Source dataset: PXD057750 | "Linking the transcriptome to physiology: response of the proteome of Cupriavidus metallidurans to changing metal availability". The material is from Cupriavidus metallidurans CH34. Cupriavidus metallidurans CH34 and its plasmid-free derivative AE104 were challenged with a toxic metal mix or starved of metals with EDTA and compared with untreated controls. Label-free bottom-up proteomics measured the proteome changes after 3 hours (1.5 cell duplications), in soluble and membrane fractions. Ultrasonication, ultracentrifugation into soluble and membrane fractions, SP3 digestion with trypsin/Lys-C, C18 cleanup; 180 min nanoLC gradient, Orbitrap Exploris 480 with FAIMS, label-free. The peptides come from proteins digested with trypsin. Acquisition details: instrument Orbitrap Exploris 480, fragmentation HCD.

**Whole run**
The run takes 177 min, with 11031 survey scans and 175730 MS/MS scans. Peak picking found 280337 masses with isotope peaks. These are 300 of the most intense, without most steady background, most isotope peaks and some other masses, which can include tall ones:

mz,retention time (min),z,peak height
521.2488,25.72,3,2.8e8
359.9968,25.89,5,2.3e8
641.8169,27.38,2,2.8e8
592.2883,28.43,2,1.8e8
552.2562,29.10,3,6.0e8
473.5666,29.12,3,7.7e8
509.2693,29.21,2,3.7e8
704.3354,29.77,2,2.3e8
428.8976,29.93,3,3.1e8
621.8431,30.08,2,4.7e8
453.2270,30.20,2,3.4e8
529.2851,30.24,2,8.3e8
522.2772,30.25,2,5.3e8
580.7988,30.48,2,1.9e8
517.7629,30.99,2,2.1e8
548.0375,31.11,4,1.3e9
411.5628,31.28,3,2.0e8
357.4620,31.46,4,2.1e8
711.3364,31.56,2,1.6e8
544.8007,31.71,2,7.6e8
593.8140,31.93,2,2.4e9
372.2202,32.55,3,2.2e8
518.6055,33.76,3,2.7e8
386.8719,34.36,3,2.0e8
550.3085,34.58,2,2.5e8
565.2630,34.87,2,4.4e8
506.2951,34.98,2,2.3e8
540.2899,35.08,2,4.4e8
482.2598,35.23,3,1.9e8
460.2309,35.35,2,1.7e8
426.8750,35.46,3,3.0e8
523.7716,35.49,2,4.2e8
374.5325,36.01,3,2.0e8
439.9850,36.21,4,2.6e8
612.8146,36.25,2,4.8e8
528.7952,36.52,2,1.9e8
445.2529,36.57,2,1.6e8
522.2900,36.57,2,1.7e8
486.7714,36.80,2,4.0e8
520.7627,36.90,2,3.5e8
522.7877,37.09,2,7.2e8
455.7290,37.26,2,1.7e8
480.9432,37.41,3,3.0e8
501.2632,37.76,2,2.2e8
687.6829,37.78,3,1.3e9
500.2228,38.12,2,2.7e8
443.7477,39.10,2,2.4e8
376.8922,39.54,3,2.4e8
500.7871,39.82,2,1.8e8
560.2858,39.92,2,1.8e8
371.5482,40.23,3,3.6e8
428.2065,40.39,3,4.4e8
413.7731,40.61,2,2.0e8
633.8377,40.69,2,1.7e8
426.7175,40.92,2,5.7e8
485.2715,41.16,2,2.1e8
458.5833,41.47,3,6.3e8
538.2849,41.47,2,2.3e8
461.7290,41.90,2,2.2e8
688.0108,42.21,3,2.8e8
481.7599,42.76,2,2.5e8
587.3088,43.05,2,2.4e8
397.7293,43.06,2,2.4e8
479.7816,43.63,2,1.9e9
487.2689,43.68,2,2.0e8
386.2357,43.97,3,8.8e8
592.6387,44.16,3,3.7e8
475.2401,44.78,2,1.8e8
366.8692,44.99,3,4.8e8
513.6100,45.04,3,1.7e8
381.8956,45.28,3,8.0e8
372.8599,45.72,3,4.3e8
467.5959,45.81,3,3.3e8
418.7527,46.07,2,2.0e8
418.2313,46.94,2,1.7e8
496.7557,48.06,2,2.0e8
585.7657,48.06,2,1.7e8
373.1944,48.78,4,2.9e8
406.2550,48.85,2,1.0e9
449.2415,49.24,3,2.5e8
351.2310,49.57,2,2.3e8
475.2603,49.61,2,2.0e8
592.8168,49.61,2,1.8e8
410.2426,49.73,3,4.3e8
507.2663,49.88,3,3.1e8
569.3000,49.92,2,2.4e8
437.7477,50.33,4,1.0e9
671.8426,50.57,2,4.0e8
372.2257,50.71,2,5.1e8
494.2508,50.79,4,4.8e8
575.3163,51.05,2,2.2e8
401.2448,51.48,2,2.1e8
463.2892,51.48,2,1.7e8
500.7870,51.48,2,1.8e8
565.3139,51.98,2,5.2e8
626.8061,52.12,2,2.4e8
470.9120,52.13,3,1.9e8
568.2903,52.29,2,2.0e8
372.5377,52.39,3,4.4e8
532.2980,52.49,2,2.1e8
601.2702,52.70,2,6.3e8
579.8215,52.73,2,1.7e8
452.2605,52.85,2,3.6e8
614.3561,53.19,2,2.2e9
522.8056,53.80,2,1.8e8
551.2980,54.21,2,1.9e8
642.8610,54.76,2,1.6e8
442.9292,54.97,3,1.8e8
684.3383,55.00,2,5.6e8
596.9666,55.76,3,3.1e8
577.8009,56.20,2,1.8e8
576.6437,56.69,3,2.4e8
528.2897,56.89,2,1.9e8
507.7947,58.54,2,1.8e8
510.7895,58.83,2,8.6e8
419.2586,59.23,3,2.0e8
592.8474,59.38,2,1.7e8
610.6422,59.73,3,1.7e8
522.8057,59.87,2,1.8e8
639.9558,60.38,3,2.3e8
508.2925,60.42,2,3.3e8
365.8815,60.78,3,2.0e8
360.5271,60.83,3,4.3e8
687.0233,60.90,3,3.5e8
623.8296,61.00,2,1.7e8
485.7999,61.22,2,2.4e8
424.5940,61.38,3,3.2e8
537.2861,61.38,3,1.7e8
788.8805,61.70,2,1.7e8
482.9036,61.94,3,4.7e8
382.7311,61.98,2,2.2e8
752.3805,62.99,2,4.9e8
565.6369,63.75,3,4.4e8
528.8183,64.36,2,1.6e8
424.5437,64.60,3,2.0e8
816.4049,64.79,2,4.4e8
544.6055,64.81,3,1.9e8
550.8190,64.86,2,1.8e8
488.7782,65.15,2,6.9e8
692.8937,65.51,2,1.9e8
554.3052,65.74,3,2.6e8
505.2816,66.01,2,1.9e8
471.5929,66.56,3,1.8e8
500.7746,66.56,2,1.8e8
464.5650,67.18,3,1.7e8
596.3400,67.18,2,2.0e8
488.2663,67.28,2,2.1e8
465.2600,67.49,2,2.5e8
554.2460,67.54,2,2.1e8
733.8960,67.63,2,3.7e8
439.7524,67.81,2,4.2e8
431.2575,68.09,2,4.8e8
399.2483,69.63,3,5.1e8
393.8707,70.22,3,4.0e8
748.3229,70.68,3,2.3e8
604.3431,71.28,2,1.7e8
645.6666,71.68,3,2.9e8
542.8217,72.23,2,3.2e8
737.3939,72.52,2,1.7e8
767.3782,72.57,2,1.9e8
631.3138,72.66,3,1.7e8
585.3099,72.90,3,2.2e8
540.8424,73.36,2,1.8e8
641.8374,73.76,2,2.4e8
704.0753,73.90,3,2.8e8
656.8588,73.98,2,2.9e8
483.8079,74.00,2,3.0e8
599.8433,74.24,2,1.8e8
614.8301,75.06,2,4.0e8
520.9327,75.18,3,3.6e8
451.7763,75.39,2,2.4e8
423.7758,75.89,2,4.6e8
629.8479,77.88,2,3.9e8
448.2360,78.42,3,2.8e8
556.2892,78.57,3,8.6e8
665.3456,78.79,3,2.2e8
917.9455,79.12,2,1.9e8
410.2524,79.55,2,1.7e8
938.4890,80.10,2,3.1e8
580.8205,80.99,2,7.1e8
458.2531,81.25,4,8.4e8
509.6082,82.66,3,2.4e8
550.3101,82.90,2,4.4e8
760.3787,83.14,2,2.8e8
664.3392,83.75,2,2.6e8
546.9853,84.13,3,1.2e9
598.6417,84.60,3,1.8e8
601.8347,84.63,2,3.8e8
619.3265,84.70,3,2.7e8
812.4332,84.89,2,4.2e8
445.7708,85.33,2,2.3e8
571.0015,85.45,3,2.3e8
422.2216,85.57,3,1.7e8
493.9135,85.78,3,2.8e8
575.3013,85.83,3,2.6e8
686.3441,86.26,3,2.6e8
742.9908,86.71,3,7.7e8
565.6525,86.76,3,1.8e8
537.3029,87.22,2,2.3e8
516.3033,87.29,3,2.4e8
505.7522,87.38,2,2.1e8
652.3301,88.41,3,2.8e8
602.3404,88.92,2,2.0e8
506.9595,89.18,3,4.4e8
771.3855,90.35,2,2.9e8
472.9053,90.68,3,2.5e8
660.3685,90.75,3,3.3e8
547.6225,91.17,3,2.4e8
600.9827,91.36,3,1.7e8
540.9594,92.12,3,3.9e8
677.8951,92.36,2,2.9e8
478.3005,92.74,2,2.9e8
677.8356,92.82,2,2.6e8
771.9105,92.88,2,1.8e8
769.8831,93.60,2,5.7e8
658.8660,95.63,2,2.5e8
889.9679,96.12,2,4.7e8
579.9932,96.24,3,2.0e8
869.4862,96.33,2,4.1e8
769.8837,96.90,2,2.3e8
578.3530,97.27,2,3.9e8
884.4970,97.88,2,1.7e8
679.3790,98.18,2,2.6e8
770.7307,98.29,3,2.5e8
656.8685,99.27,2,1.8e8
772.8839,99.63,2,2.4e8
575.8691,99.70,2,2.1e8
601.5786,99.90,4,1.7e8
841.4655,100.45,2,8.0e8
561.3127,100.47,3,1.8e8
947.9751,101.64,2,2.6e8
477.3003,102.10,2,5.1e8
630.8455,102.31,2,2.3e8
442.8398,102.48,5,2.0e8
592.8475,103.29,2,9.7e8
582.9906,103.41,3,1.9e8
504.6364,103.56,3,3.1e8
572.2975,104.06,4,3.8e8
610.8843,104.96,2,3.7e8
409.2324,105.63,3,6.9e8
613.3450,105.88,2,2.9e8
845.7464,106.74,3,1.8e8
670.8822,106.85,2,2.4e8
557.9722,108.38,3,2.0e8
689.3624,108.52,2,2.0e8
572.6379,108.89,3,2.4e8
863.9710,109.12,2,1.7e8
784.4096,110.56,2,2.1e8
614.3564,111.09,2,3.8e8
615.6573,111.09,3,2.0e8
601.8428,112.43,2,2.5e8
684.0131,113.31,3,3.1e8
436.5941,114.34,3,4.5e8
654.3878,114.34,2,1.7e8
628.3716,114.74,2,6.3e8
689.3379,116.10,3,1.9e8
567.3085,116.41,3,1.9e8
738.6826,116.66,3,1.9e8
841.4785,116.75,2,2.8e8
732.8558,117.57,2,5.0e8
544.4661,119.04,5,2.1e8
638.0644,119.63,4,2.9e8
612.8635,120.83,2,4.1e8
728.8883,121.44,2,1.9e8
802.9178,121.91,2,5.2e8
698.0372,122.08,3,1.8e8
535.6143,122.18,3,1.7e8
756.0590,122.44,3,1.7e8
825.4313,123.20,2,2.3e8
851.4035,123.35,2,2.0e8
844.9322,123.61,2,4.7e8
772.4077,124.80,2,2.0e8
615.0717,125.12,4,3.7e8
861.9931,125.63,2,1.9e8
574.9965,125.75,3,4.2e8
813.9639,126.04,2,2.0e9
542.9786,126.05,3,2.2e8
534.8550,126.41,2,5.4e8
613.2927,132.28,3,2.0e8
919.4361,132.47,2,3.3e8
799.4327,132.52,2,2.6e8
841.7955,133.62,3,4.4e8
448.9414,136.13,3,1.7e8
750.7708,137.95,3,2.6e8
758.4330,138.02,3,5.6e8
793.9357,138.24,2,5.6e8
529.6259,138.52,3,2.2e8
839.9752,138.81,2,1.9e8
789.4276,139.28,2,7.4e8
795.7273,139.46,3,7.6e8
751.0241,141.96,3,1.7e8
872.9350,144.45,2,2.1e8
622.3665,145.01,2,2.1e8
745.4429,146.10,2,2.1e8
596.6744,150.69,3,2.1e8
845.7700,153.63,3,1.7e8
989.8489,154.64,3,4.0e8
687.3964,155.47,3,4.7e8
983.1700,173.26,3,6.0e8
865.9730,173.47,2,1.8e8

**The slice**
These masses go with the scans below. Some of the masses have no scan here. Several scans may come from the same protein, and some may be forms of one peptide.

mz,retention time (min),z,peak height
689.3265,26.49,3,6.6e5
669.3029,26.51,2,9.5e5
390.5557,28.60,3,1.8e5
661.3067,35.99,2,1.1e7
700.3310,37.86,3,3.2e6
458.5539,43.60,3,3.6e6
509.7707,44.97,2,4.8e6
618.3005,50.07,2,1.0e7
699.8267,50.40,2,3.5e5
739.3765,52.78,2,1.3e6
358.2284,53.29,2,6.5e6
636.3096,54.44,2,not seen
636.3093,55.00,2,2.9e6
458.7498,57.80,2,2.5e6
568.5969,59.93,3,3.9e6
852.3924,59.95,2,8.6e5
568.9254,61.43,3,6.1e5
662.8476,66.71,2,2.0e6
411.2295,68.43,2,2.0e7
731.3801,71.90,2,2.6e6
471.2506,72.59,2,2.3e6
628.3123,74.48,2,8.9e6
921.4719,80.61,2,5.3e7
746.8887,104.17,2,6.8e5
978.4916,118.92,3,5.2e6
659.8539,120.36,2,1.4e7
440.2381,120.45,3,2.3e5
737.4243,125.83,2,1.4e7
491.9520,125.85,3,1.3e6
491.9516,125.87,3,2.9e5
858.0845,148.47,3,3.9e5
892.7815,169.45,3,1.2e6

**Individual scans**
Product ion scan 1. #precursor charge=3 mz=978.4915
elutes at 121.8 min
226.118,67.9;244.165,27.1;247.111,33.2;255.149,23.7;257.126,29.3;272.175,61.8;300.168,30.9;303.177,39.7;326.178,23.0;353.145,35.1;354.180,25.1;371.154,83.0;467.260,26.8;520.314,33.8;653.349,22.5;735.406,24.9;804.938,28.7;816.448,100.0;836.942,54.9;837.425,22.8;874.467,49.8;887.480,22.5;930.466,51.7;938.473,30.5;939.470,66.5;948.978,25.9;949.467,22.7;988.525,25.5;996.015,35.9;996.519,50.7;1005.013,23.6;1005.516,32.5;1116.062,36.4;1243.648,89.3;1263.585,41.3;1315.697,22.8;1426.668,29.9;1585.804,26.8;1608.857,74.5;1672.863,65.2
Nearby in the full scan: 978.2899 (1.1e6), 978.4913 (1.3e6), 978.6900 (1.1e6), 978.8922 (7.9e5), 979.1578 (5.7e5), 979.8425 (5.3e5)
Rank 1: IADGTGSTPTLMGFGPDEDKLVVITDGAR 35% or something else 65%
Protein: Uncharacterized protein (Rmet_5016, Q1LD98), if the peptide is right
Ion assignments:
303.177  y(3)
996.519  b(11)-H2O
1116.062  y(21) 2+
1315.697  y(12)

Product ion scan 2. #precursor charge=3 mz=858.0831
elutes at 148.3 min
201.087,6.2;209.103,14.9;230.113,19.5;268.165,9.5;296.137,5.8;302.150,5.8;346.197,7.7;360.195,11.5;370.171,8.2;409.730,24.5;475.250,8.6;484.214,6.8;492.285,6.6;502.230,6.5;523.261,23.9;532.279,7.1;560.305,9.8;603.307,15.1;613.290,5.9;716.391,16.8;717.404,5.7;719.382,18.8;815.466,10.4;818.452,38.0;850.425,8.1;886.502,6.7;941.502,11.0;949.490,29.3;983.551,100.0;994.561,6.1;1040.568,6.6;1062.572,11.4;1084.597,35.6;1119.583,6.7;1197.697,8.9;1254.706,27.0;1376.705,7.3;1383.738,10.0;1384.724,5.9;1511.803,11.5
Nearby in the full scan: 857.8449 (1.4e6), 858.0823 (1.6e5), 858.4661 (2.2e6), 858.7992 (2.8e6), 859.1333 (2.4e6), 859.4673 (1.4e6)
Rank 1: AAAEQSIYGGLISSGWMTC[Carbamidomethyl]GIIMR 40% or something else 60%
Protein: Acyl dehydratase with a MaoC-like domain (Rmet_0946, Q1LPU4), if the peptide is right
Ion assignments:
850.425  y(7)
Likely interfering peptide: AHSLNPVVMIGAEGLTPAVLAEIDR/3 at m/z 858.46, with b(2) 209.103, b(3) 296.137, b(5) 523.261, y(5) 603.307, y(6) 716.391, b(7) 719.382, y(7) 815.466, b(8) 818.452, y(8) 886.502, b(9) 949.490, y(9) 983.551, b(10) 1062.572, y(10) 1084.597, y(12) 1254.706, b(14) 1376.705, y(15) 1511.803

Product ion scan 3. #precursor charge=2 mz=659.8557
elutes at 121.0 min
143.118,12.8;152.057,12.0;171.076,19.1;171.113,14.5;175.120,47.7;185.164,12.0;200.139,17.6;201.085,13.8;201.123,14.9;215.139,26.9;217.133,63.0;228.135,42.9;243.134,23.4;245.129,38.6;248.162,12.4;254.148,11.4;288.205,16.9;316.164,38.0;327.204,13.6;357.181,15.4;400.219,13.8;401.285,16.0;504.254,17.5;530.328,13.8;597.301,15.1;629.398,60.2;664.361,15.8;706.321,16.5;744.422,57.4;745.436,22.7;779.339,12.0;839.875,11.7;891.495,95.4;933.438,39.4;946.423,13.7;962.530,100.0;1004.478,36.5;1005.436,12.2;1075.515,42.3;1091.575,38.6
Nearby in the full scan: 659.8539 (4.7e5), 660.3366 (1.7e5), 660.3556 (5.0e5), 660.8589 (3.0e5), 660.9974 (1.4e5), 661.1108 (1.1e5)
Rank 1: GGLEAFDVELLR 99%
Protein: Cyclopropane-fatty-acyl-phospholipid synthase (cfa, Q1LK06)
Ion assignments:
143.118  int(GL-CO)
171.113  int(GL)
175.120  y(1)
200.139  a(3)
201.085  int(EA)
215.139  int(LE-CO)
228.135  b(3)
243.134  int(LE)
288.205  y(2)
357.181  b(4)
401.285  y(3)
530.328  y(4)
629.398  y(5)
744.422  y(6)
891.495  y(7)
962.530  y(8)
1091.575  y(9)

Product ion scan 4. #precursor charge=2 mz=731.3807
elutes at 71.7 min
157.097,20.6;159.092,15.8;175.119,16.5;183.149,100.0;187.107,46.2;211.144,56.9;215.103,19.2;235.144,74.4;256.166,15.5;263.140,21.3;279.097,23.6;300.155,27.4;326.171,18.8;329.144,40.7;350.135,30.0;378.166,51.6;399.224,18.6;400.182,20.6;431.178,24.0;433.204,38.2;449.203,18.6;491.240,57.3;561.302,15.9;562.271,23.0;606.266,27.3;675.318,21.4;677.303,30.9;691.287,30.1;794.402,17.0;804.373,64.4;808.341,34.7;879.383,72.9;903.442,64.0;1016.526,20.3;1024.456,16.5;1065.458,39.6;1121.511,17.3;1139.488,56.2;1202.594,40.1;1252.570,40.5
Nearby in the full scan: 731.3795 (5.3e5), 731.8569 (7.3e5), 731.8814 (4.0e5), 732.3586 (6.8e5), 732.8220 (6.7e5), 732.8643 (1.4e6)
Rank 1: GVVMTQWVATNQK 90%
Protein: Acyl dehydratase with a MaoC-like domain (Rmet_0946, Q1LPU4)
Ion assignments:
157.097  b(2)
159.092  W immonium
256.166  b(3)
561.302  y(5)
Likely interfering peptide: LPLDDDYQDQLK/2 at m/z 731.86, with b(2) 211.144, y(6) 794.402, y(8) 1024.456, y(9) 1139.488, y(10) 1252.570

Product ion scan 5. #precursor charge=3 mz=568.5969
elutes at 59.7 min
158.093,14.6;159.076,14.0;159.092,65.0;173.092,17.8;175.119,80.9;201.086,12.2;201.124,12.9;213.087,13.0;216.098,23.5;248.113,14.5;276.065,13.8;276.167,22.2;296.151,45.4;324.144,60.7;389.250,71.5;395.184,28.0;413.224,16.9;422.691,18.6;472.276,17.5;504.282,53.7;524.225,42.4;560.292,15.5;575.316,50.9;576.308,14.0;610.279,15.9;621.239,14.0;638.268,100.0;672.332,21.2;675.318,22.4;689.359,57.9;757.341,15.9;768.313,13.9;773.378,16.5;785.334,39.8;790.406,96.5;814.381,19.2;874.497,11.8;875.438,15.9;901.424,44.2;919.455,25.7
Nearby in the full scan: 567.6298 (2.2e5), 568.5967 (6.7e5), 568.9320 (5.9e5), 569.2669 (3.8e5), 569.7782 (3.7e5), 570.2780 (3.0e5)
Rank 1: HWAENFETNADTIR 99%
Protein: Cyclopropane-fatty-acyl-phospholipid synthase (cfa, Q1LK06)
Ion assignments:
158.093  y(1)-NH3
159.092  W immonium
173.092  int(AE-CO)
175.119  y(1)
201.086  int(AE)
216.098  int(TN)
296.151  a(2)
324.144  b(2)
389.250  y(3)
395.184  b(3)
504.282  y(4)
524.225  b(4)
575.316  y(5)
621.239  b(5)-NH3
638.268  b(5)
672.332  y(6)-NH3
689.359  y(6)
757.341  a(6)
768.313  b(6)-NH3
773.378  y(7)-NH3
785.334  b(6)
790.406  y(7)
919.455  y(8)

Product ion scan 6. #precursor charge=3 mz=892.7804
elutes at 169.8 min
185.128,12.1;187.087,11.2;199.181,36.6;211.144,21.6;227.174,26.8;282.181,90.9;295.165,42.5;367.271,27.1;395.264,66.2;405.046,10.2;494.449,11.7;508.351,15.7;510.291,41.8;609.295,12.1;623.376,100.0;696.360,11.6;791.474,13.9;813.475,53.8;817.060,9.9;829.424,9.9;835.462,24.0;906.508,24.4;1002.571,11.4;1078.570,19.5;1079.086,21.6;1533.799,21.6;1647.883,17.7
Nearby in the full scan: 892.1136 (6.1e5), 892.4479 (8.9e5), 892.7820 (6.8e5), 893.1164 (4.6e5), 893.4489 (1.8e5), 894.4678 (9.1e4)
Rank 1: LPADILFGM[Oxidation]GM[Oxidation]TYNGYLVVNTLGGK 60% or something else 40%
Protein: Uncharacterized protein (Rmet_5016, Q1LD98), if the peptide is right
Ion assignments:
211.144  b(2)
282.181  b(3)
295.165  y(6) 2+
510.291  b(5)
623.376  b(6)

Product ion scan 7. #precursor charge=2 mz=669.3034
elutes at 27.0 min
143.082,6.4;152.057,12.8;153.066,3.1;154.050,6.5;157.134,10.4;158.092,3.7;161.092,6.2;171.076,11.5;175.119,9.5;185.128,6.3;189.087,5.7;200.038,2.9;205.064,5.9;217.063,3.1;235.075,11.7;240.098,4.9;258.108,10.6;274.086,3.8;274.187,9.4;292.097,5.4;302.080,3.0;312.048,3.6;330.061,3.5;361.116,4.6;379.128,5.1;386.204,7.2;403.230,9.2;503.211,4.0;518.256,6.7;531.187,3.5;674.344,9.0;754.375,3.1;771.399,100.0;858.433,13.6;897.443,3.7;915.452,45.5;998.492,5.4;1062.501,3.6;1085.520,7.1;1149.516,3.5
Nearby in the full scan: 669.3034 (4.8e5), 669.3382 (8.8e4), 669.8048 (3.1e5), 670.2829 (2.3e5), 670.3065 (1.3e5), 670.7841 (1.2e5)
Rank 1: STSM[Oxidation]GSPGVDEVR 99%
Protein: Acyl dehydratase with a MaoC-like domain (Rmet_0946, Q1LPU4)
Ion assignments:
158.092  y(1)-NH3
161.092  a(2)
171.076  b(2)-H2O
175.119  y(1)
189.087  b(2)
205.064  int(M[Oxidation]G)
217.063  int(SM[Oxidation]-H2O)
235.075  int(SM[Oxidation])
258.108  b(3)-H2O
274.086  int(SM[Oxidation]G-H2O)
274.187  y(2)
292.097  int(SM[Oxidation]G)
379.128  int(SM[Oxidation]GS)
386.204  y(7) 2+
403.230  y(3)
503.211  b(6)-CH4SO
518.256  y(4)
674.344  y(6)
754.375  y(7)-NH3
771.399  y(7)
858.433  y(8)
897.443  y(9)-H2O
915.452  y(9)
998.492  y(10)-CH4SO
1085.520  y(11)-CH4SO
1149.516  y(11)

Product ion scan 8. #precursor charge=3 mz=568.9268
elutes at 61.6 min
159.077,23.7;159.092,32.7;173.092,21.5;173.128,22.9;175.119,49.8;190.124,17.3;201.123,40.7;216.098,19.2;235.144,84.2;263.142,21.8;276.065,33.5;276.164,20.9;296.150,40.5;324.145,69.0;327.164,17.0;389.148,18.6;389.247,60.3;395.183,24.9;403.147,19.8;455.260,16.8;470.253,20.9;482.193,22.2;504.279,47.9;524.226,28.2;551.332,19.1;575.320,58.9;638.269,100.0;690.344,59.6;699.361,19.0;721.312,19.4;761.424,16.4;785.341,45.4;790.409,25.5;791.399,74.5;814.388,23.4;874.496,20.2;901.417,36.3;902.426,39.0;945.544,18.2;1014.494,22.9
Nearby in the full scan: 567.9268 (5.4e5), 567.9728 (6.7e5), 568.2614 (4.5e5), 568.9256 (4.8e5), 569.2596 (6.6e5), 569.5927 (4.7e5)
Against scan 5, the neutral mass is about 0.99 Da heavier. Shared peaks include that scan's b(3), b(4), b(5), b(6), y(1), y(3), y(4) and y(5). Moved by the same mass: that scan's y(6) to 690.344, y(7) to 791.399.
Rank 1: HWAENFETN[Deamidated]ADTIR 90%
Protein: Cyclopropane-fatty-acyl-phospholipid synthase (cfa, Q1LK06)
Ion assignments:
159.092  W immonium
175.119  y(1)
296.150  a(2)
324.145  b(2)
389.247  y(3)
395.183  b(3)
403.147  int(TN[Deamidated]AD)
504.279  y(4)
524.226  b(4)
575.320  y(5)
638.269  b(5)
690.344  y(6)
785.341  b(6)
791.399  y(7)
902.426  y(8)-H2O

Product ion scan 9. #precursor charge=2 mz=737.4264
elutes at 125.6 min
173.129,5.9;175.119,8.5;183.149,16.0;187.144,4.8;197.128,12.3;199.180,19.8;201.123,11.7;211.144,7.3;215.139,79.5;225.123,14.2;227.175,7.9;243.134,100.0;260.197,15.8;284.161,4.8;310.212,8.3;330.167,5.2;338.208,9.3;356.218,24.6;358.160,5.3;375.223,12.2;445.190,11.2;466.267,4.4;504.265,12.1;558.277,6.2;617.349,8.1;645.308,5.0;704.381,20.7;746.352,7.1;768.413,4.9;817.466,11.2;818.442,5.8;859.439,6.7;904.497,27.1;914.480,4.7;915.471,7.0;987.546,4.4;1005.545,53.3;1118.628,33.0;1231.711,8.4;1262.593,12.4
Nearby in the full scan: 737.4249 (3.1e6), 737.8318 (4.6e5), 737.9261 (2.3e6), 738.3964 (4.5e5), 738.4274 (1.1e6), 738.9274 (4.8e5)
Rank 1: ELIITSLSLEDIK 99%
Protein: Acyl carrier protein (acpP, Q1LF33)
Ion assignments:
173.129  int(SL-CO)
199.180  int(LI-CO)
201.123  int(SL)
215.139  a(2)
225.123  b(2)-H2O
227.175  int(LI)
243.134  b(2)
260.197  y(2)
330.167  int(SLE)
338.208  b(3)-H2O
356.218  b(3)
358.160  int(LED)
375.223  y(3)
445.190  int(SLED)
504.265  y(4)
617.349  y(5)
704.381  y(6)
817.466  y(7)
904.497  y(8)
1005.545  y(9)
1118.628  y(10)
1231.711  y(11)

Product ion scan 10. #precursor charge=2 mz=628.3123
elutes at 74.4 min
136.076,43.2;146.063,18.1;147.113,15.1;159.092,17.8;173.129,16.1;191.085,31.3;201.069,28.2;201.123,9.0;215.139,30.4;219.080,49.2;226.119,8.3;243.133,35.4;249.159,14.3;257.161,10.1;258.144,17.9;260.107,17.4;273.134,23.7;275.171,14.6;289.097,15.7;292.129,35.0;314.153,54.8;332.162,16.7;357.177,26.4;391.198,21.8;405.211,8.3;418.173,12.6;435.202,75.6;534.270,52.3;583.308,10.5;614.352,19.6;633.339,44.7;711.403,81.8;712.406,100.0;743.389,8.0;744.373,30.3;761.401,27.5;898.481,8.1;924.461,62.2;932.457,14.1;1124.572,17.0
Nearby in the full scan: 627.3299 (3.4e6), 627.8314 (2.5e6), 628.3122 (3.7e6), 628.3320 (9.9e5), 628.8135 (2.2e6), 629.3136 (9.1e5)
Rank 1: MSIYQVVC[Carbamidomethyl]QK 99%
Protein: Cyclopropane-fatty-acyl-phospholipid synthase (cfa, Q1LK06)
Ion assignments:
136.076  Y immonium
147.113  y(1)
173.129  int(SI-CO)
191.085  a(2)
201.069  b(2)-H2O
201.123  int(SI)
219.080  b(2)
257.161  y(2)-H2O
258.144  y(2)-NH3
260.107  int(VC[Carbamidomethyl])
275.171  y(2)
289.097  int(C[Carbamidomethyl]Q)
292.129  int(YQ)
314.153  b(3)-H2O
332.162  b(3)
391.198  int(YQV)
405.211  int(IYQ)
418.173  y(3)-NH3
435.202  y(3)
534.270  y(4)
633.339  y(5)
744.373  y(6)-NH3
761.401  y(6)
924.461  y(7)
1124.572  y(9)

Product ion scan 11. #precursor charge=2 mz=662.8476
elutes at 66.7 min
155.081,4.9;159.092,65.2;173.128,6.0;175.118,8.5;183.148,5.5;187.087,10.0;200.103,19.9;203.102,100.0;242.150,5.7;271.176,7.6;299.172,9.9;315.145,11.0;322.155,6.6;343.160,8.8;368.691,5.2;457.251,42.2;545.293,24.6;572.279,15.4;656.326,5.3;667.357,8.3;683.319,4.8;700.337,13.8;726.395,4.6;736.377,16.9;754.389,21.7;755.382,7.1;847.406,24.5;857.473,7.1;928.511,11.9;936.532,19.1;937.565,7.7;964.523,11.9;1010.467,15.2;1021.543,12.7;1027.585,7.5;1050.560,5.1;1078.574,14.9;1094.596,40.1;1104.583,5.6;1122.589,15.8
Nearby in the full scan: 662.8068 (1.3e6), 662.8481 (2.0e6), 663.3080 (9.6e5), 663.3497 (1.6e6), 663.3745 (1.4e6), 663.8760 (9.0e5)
Rank 1: RYIYASPIGTPS 90%
Protein: Cyclopropane-fatty-acyl-phospholipid synthase (cfa, Q1LK06)
Ion assignments:
203.102  y(2)
343.160  y(4)-H2O
368.691  b(6)-H2O 2+
667.357  b(5)
726.395  a(6)
736.377  b(6)-H2O
754.389  b(6)
936.532  a(8)
964.523  b(8)
1021.543  b(9)
1094.596  a(10)
1104.583  b(10)-H2O
1122.589  b(10)
Likely interfering peptide: GAAVVAALQPVDSK/2 at m/z 663.37, with b(3) 200.103, b(4) 299.172, y(5) 545.293, y(8) 857.473, y(9) 928.511

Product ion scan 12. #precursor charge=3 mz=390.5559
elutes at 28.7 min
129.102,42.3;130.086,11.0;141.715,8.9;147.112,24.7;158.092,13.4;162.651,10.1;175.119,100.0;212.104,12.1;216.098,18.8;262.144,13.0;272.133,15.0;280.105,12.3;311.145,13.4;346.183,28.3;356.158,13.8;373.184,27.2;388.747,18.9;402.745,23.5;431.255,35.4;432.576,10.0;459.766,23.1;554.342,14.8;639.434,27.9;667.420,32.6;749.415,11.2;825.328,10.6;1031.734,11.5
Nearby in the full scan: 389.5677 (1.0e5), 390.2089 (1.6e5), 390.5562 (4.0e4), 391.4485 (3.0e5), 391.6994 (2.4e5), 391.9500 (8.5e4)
Rank 1: none found

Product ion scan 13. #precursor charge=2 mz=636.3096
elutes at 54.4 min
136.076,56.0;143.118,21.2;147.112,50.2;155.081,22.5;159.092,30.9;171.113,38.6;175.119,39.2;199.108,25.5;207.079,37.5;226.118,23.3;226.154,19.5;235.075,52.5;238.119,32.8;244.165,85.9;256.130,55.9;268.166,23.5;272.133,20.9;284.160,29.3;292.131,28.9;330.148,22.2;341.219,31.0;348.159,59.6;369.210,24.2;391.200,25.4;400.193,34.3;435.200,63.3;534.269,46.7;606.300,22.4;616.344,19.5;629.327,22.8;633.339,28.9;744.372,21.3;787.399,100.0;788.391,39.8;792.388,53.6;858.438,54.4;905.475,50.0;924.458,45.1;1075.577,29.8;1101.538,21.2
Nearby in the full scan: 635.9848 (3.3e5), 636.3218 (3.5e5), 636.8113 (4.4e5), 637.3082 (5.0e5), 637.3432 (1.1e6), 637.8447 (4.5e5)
Relative to scan 10, this peptide measures about 15.99 Da heavier. Shared peaks include scan 10's y(1), y(3), y(4), y(5) and y(7). Shifted by that mass: scan 10's b(2) to 235.075, b(3) to 348.159.
Rank 1: M[Oxidation]SIYQVVC[Carbamidomethyl]QK 99%
Protein: Cyclopropane-fatty-acyl-phospholipid synthase (cfa, Q1LK06)
Ion assignments:
136.076  Y immonium
147.112  y(1)
207.079  a(2)
235.075  b(2)
284.160  b(3)-CH4SO
330.148  b(3)-H2O
348.159  b(3)
391.200  int(YQV)
435.200  y(3)
534.269  y(4)
633.339  y(5)
744.372  y(6)-NH3
924.458  y(7)

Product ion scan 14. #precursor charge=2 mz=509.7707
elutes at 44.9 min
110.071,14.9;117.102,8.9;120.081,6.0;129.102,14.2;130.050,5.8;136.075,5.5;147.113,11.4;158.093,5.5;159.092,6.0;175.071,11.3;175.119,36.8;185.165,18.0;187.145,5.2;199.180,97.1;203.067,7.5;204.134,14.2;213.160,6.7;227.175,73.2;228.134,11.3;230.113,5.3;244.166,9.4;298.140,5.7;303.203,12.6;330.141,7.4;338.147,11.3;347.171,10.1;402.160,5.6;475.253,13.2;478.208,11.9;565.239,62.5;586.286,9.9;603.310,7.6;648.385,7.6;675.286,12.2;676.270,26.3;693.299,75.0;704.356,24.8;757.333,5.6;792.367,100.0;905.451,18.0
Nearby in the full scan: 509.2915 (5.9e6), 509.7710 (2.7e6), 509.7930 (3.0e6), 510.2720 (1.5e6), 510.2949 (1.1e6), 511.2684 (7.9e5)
Rank 1: LLVQSMGDR 99%
Protein: Acyl dehydratase with a MaoC-like domain (Rmet_0946, Q1LPU4)
Ion assignments:
158.093  y(1)-NH3
175.119  y(1)
185.165  int(LV-CO)
199.180  a(2)
213.160  int(LV)
227.175  b(2)
228.134  int(VQ)
330.141  y(3)-NH3
338.147  y(6)-H2O 2+
347.171  y(3)
478.208  y(4)
565.239  y(5)
675.286  y(6)-H2O
676.270  y(6)-NH3
693.299  y(6)
792.367  y(7)
905.451  y(8)

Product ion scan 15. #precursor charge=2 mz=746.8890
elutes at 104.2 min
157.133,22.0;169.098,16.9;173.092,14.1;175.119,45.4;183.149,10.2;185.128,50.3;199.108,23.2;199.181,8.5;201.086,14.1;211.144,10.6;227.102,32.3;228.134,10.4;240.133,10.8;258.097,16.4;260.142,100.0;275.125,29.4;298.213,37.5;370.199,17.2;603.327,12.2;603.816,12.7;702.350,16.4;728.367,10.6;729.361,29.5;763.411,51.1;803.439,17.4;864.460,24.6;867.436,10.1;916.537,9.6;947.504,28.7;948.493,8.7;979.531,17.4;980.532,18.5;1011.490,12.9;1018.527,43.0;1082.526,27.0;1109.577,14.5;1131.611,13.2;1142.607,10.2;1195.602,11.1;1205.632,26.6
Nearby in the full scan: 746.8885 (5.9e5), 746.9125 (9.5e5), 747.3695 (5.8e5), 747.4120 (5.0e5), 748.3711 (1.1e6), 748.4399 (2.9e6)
Rank 1: no reliable match
Some peaks fit a peptide that may have been co-isolated: ALLLAM[Oxidation]TPASYIGR/2 at m/z 746.91, with y(1) 175.119, b(2) 185.128, b(3) 298.213, y(7) 763.411, y(8) 864.460, y(9) 1011.490, y(10) 1082.526

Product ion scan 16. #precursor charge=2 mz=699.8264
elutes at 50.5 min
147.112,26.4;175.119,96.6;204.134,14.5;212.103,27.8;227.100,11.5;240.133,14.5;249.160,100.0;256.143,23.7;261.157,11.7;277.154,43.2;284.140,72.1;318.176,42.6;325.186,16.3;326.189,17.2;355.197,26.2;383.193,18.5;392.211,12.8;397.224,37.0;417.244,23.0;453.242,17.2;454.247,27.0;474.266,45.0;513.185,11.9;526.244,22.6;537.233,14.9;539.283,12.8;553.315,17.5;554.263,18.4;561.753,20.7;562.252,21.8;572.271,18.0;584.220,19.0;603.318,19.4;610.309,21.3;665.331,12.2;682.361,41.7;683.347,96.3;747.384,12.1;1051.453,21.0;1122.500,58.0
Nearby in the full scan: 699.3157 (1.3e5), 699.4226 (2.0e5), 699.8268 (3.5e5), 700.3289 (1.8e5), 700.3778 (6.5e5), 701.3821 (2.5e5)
Rank 1: YLAGC[Carbamidomethyl]SHAFTSGK 99%
Protein: Cyclopropane-fatty-acyl-phospholipid synthase (cfa, Q1LK06)
Ion assignments:
147.112  y(1)
204.134  y(2)
249.160  a(2)
277.154  b(2)
392.211  y(4)
539.283  y(5)
561.753  y(11) 2+
562.252  y(11) 2+ iso1
747.384  y(7)
1051.453  y(10)
1122.500  y(11)

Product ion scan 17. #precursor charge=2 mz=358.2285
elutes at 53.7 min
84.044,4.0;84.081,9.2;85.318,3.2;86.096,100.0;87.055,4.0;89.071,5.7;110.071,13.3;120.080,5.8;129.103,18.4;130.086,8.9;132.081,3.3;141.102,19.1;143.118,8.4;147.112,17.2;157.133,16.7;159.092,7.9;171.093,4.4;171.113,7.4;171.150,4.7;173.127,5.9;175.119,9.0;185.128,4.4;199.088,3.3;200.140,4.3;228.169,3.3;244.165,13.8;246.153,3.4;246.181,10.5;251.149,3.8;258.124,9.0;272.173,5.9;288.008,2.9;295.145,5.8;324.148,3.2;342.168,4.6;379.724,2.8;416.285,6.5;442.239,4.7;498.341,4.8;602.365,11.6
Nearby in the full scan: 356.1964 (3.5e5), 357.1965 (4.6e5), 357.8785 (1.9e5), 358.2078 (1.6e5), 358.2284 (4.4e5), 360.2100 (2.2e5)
Rank 1: unknown

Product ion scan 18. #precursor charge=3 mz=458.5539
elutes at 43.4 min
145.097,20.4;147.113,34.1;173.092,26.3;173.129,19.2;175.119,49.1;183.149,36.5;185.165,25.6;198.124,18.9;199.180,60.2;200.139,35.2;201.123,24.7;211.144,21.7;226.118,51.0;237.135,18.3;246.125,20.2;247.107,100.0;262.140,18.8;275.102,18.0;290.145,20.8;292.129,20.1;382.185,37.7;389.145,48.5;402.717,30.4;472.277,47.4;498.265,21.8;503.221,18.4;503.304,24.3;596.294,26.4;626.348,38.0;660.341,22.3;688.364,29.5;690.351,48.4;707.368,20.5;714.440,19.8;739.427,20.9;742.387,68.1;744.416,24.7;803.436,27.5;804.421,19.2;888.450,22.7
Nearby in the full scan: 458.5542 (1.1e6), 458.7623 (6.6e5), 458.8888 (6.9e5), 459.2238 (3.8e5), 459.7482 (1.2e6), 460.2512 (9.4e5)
Rank 1: QYDPQPFHVDK 99%
Protein: Acyl dehydratase with a MaoC-like domain (Rmet_0946, Q1LPU4)
Ion assignments:
147.113  y(1)
262.140  y(2)
275.102  b(2)-NH3
292.129  b(2)
389.145  b(3)-H2O
498.265  y(4)
742.387  y(6)

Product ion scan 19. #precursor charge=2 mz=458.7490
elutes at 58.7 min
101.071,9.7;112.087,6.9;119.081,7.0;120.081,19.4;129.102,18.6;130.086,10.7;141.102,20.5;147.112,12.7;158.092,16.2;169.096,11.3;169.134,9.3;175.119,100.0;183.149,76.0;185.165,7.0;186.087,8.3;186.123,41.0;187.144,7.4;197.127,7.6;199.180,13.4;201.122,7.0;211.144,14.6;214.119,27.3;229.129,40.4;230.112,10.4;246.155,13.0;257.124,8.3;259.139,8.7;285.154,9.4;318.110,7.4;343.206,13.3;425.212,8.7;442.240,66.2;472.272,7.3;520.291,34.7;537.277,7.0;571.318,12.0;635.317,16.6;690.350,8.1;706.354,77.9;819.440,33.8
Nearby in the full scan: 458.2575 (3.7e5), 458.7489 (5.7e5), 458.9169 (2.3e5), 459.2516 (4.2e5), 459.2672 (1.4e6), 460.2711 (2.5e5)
Rank 1: unassigned

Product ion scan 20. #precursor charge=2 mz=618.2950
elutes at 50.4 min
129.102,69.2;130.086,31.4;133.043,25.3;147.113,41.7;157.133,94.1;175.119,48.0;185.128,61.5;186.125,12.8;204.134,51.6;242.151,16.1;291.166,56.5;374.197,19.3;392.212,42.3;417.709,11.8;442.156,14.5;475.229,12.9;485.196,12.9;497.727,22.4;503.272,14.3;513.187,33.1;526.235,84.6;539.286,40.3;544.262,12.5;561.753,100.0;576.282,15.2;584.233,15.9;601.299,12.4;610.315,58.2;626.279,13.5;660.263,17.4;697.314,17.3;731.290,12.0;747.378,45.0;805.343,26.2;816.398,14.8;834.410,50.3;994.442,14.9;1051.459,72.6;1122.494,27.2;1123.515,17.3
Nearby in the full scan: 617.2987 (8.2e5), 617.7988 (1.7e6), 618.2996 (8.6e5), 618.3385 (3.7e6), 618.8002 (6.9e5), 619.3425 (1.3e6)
Relative to scan 16, the neutral mass is about 163.06 Da lighter. Shared peaks include that scan's y(1), y(2), y(4), y(5), y(7), y(10), y(11) and y(11) 2+.
Rank 1: LAGC[Carbamidomethyl]SHAFTSGK 99%
Protein: Cyclopropane-fatty-acyl-phospholipid synthase (cfa, Q1LK06)
Ion assignments:
129.102  y(1)-H2O
130.086  y(1)-NH3
133.043  C(cam) immonium
147.113  y(1)
157.133  a(2)
185.128  b(2)
186.125  y(2)-H2O
204.134  y(2)
242.151  b(3)
291.166  y(3)
374.197  y(7) 2+
392.212  y(4)
417.709  y(8) 2+
497.727  y(9) 2+
526.235  y(10) 2+
539.286  y(5)
561.753  y(11) 2+
610.315  y(6)
626.279  b(6)
697.314  b(7)
747.378  y(7)
816.398  y(8)-H2O
834.410  y(8)
994.442  y(9)
1051.459  y(10)
1122.494  y(11)

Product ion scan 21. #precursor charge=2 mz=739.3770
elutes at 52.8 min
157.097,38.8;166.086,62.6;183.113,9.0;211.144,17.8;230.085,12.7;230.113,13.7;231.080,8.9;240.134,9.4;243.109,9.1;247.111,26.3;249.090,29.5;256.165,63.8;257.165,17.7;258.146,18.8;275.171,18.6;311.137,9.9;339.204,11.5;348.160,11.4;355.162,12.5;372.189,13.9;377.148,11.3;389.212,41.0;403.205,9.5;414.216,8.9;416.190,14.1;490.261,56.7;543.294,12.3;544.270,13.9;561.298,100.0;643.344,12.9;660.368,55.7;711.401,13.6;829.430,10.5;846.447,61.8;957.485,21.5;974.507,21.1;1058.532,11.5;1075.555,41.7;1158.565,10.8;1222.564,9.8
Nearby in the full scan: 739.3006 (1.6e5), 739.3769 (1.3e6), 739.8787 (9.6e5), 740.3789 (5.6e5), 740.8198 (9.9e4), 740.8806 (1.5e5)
Compared with scan 4, this peptide measures about 15.99 Da heavier. Recurring here: that scan's b(2), b(3) and y(5).
Rank 1: GVVM[Oxidation]TQWVATNQK 99%
Protein: Acyl dehydratase with a MaoC-like domain (Rmet_0946, Q1LPU4)
Ion assignments:
157.097  b(2)
230.113  int(TQ)
231.080  int(M[Oxidation]T-H2O)
243.109  int(NQ)
247.111  int(VM[Oxidation])
249.090  int(M[Oxidation]T)
256.165  b(3)
258.146  y(2)-NH3
275.171  y(2)
339.204  b(4)-CH4SO
348.160  int(VM[Oxidation]T)
372.189  y(3)-NH3
377.148  int(M[Oxidation]TQ)
389.212  y(3)
414.216  int(QWV)
416.190  int(TQW)
490.261  y(4)
544.270  y(5)-NH3
561.298  y(5)
643.344  y(6)-NH3
660.368  y(6)
846.447  y(7)
957.485  y(8)-NH3
974.507  y(8)
1058.532  y(9)-NH3
1075.555  y(9)

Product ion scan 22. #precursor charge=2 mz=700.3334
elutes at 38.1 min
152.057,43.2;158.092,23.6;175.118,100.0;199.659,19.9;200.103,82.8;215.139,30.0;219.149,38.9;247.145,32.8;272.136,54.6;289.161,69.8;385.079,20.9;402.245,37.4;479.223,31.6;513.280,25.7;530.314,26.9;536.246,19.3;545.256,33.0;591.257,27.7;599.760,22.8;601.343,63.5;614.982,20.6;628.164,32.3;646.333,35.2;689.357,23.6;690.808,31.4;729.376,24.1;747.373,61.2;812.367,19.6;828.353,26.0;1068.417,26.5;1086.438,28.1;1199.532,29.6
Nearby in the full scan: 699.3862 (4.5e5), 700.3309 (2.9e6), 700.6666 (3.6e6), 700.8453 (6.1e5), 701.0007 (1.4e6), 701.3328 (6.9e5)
Rank 1: none found

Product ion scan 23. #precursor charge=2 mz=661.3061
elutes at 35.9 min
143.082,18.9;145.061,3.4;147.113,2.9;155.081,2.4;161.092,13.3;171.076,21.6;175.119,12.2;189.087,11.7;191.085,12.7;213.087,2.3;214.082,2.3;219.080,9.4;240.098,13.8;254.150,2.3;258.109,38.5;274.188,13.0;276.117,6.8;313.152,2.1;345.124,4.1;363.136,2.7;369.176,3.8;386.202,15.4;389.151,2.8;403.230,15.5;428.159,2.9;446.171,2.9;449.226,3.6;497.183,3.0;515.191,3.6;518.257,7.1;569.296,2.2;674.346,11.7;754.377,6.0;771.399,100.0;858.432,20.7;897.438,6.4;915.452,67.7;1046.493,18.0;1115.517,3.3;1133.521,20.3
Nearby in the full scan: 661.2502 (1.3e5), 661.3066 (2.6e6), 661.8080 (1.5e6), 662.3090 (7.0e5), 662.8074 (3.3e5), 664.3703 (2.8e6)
Against scan 7, this peptide measures about 15.99 Da lighter. Shared peaks include that scan's y(2), y(3), y(4), y(6), y(7), y(7) 2+, y(8) and y(9). Shifted by that mass: that scan's y(11) to 1133.521.
Rank 1: STSMGSPGVDEVR 99%
Protein: Acyl dehydratase with a MaoC-like domain (Rmet_0946, Q1LPU4)
Ion assignments:
145.061  int(GS)
155.081  int(PG)
161.092  a(2)
171.076  b(2)-H2O
175.119  y(1)
189.087  b(2)
191.085  int(SM-CO)
219.080  int(SM)
254.150  int(PGV)
258.109  b(3)-H2O
274.188  y(2)
276.117  b(3)
363.136  int(SMGS)
369.176  int(PGVD)
386.202  y(7) 2+
389.151  b(4)-H2O
403.230  y(3)
446.171  b(5)-H2O
449.226  y(9)-H2O 2+
518.257  y(4)
674.346  y(6)
754.377  y(7)-NH3
771.399  y(7)
858.432  y(8)
897.438  y(9)-H2O
915.452  y(9)
1046.493  y(10)
1115.517  y(11)-H2O
1133.521  y(11)

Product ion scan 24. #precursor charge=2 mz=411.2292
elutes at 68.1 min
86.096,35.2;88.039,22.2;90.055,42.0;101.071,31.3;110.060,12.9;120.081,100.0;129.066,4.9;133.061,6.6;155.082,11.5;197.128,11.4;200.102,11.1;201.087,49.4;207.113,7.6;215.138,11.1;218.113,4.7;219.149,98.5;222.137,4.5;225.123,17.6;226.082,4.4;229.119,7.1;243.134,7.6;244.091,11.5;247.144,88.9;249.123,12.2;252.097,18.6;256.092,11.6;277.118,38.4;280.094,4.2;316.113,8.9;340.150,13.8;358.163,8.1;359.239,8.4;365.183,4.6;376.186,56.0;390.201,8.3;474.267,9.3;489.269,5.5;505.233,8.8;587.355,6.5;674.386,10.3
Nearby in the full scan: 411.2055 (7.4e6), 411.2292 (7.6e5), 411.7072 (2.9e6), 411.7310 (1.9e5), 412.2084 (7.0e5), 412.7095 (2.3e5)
Rank 1: no reliable match

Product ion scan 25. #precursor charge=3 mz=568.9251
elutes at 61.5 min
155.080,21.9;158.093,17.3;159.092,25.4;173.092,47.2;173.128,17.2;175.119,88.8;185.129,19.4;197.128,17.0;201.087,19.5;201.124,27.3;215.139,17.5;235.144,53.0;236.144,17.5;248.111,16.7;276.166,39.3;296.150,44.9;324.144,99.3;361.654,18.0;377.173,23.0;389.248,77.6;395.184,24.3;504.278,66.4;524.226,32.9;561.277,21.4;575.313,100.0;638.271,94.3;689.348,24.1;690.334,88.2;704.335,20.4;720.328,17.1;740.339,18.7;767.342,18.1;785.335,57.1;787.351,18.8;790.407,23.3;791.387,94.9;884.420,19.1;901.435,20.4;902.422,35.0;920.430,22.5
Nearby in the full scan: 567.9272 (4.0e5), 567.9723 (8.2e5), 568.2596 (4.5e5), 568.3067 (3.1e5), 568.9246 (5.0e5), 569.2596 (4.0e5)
The same precursor as scan 8 and at about the same time. Recurring here: that scan's b(5), b(6), y(1), y(3), y(4), y(5), y(6) and y(7).
Rank 1: HWAENFETN[Deamidated]ADTIR 99%
Protein: Cyclopropane-fatty-acyl-phospholipid synthase (cfa, Q1LK06)
Ion assignments:
158.093  y(1)-NH3
159.092  W immonium
173.092  int(AE-CO)
175.119  y(1)
197.128  int(TI-H2O)
201.087  int(AE)
215.139  int(TI)
296.150  a(2)
324.144  b(2)
377.173  b(3)-H2O
389.248  y(3)
395.184  b(3)
504.278  y(4)
524.226  b(4)
575.313  y(5)
638.271  b(5)
690.334  y(6)
785.335  b(6)
791.387  y(7)
902.422  y(8)-H2O
920.430  y(8)

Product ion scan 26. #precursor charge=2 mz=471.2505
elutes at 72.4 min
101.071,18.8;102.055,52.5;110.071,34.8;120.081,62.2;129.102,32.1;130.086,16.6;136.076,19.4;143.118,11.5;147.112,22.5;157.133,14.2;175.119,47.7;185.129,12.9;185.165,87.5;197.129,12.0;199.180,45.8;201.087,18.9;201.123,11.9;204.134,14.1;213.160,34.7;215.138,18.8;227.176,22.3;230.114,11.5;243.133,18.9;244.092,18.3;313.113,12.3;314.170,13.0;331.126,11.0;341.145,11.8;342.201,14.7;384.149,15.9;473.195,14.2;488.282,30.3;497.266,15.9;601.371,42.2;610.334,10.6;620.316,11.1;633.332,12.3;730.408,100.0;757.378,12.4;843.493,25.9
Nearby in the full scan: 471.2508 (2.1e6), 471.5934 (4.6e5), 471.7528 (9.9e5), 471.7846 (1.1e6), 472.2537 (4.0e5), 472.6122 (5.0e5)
Rank 1: no confident match
Some peaks fit a peptide that may have been co-isolated: VLELALER/2 at m/z 471.78, with y(1) 175.119, b(2) 213.160, b(3) 342.201, y(4) 488.282, y(5) 601.371, y(6) 730.408, y(7) 843.493

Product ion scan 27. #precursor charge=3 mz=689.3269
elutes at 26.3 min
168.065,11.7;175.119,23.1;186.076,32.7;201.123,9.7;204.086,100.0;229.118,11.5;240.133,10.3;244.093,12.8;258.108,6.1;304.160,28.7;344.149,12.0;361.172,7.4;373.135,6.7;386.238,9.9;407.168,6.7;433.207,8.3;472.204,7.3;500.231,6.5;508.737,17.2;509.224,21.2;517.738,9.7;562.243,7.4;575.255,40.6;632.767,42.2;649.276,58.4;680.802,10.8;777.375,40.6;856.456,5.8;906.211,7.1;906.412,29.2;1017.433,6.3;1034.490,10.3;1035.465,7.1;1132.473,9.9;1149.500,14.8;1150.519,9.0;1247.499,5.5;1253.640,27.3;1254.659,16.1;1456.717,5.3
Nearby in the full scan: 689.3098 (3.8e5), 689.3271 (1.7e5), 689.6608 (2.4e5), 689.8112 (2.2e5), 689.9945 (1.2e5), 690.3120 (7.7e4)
Rank 1: no confident match

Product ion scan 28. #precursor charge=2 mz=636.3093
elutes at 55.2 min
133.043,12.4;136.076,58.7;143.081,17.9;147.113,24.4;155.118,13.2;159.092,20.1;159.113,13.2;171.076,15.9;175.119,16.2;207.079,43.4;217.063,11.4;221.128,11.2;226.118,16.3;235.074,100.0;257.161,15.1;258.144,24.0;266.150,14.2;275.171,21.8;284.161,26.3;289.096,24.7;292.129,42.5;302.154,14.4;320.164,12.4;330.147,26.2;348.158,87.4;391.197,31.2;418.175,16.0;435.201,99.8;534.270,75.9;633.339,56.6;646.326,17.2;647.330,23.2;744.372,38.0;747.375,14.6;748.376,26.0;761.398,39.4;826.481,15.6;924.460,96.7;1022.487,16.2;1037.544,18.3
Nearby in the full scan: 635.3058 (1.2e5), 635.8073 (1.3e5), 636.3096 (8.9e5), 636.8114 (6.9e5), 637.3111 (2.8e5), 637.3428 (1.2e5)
Same precursor as scan 13. The peaks in common include that scan's b(2), b(3), y(1), y(3), y(4), y(5) and y(7).
Rank 1: M[Oxidation]SIYQVVC[Carbamidomethyl]QK 99%
Protein: Cyclopropane-fatty-acyl-phospholipid synthase (cfa, Q1LK06)
Ion assignments:
133.043  C(cam) immonium
136.076  Y immonium
147.113  y(1)
171.076  b(2)-CH4SO
207.079  a(2)
217.063  b(2)-H2O
235.074  b(2)
257.161  y(2)-H2O
258.144  y(2)-NH3
275.171  y(2)
284.161  b(3)-CH4SO
289.096  int(C[Carbamidomethyl]Q)
292.129  int(YQ)
320.164  a(3)
330.147  b(3)-H2O
348.158  b(3)
391.197  int(YQV)
418.175  y(3)-NH3
435.201  y(3)
534.270  y(4)
633.339  y(5)
744.372  y(6)-NH3
761.398  y(6)
924.460  y(7)
1037.544  y(8)

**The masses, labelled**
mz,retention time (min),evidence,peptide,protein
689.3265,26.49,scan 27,unknown,-
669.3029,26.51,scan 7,STSM[Oxidation]GSPGVDEVR,Acyl dehydratase with a MaoC-like domain (Q1LPU4)
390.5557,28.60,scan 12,unknown,-
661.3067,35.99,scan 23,STSMGSPGVDEVR,Acyl dehydratase with a MaoC-like domain (Q1LPU4)
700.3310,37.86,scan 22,unknown,-
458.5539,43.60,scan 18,QYDPQPFHVDK,Acyl dehydratase with a MaoC-like domain (Q1LPU4)
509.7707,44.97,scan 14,LLVQSMGDR,Acyl dehydratase with a MaoC-like domain (Q1LPU4)
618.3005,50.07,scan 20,LAGC[Carbamidomethyl]SHAFTSGK,cfa
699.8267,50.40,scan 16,YLAGC[Carbamidomethyl]SHAFTSGK,cfa
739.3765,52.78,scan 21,GVVM[Oxidation]TQWVATNQK,Acyl dehydratase with a MaoC-like domain (Q1LPU4)
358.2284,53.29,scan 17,unknown,-
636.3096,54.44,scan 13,M[Oxidation]SIYQVVC[Carbamidomethyl]QK,cfa
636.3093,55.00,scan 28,M[Oxidation]SIYQVVC[Carbamidomethyl]QK,cfa
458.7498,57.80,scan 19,unknown,-
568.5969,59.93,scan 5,HWAENFETNADTIR,cfa
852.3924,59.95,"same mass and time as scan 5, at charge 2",HWAENFETNADTIR,cfa
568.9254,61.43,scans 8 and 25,HWAENFETN[Deamidated]ADTIR,cfa
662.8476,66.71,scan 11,RYIYASPIGTPS,cfa
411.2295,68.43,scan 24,unknown,-
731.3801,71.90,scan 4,GVVMTQWVATNQK,Acyl dehydratase with a MaoC-like domain (Q1LPU4)
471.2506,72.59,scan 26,unknown,-
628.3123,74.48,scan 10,MSIYQVVC[Carbamidomethyl]QK,cfa
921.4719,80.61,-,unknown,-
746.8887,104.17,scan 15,unknown,-
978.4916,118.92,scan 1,IADGTGSTPTLMGFGPDEDKLVVITDGAR (only a guess),"Uncharacterized protein (Q1LD98), if the peptide is right"
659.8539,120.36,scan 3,GGLEAFDVELLR,cfa
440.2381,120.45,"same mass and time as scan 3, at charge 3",GGLEAFDVELLR,cfa
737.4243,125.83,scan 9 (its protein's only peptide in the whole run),ELIITSLSLEDIK,acpP (rests on one peptide)
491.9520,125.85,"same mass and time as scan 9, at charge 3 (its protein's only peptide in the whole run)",ELIITSLSLEDIK,acpP (rests on one peptide)
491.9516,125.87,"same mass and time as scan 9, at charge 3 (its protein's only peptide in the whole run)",ELIITSLSLEDIK,acpP (rests on one peptide)
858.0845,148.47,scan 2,AAAEQSIYGGLISSGWMTC[Carbamidomethyl]GIIMR (only a guess),"Acyl dehydratase with a MaoC-like domain (Q1LPU4), if the peptide is right"
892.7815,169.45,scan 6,LPADILFGM[Oxidation]GM[Oxidation]TYNGYLVVNTLGGK (uncertain),"Uncharacterized protein (Q1LD98), if the peptide is right"

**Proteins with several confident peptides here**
- Scans 3, 5, 8, 10, 11, 13, 16, 20, 25 and 28: 6 peptides of Cyclopropane-fatty-acyl-phospholipid synthase (cfa, Q1LK06). These scans cover residues 320-331, 340-353, 367-389 and 402-413 of its 413 residues.
- Scans 4, 7, 14, 18, 21 and 23: 4 peptides of Acyl dehydratase with a MaoC-like domain (Rmet_0946, Q1LPU4). These scans cover residues 33-43, 68-89 and 119-131 of its 149 residues. Scan 2 may belong here too.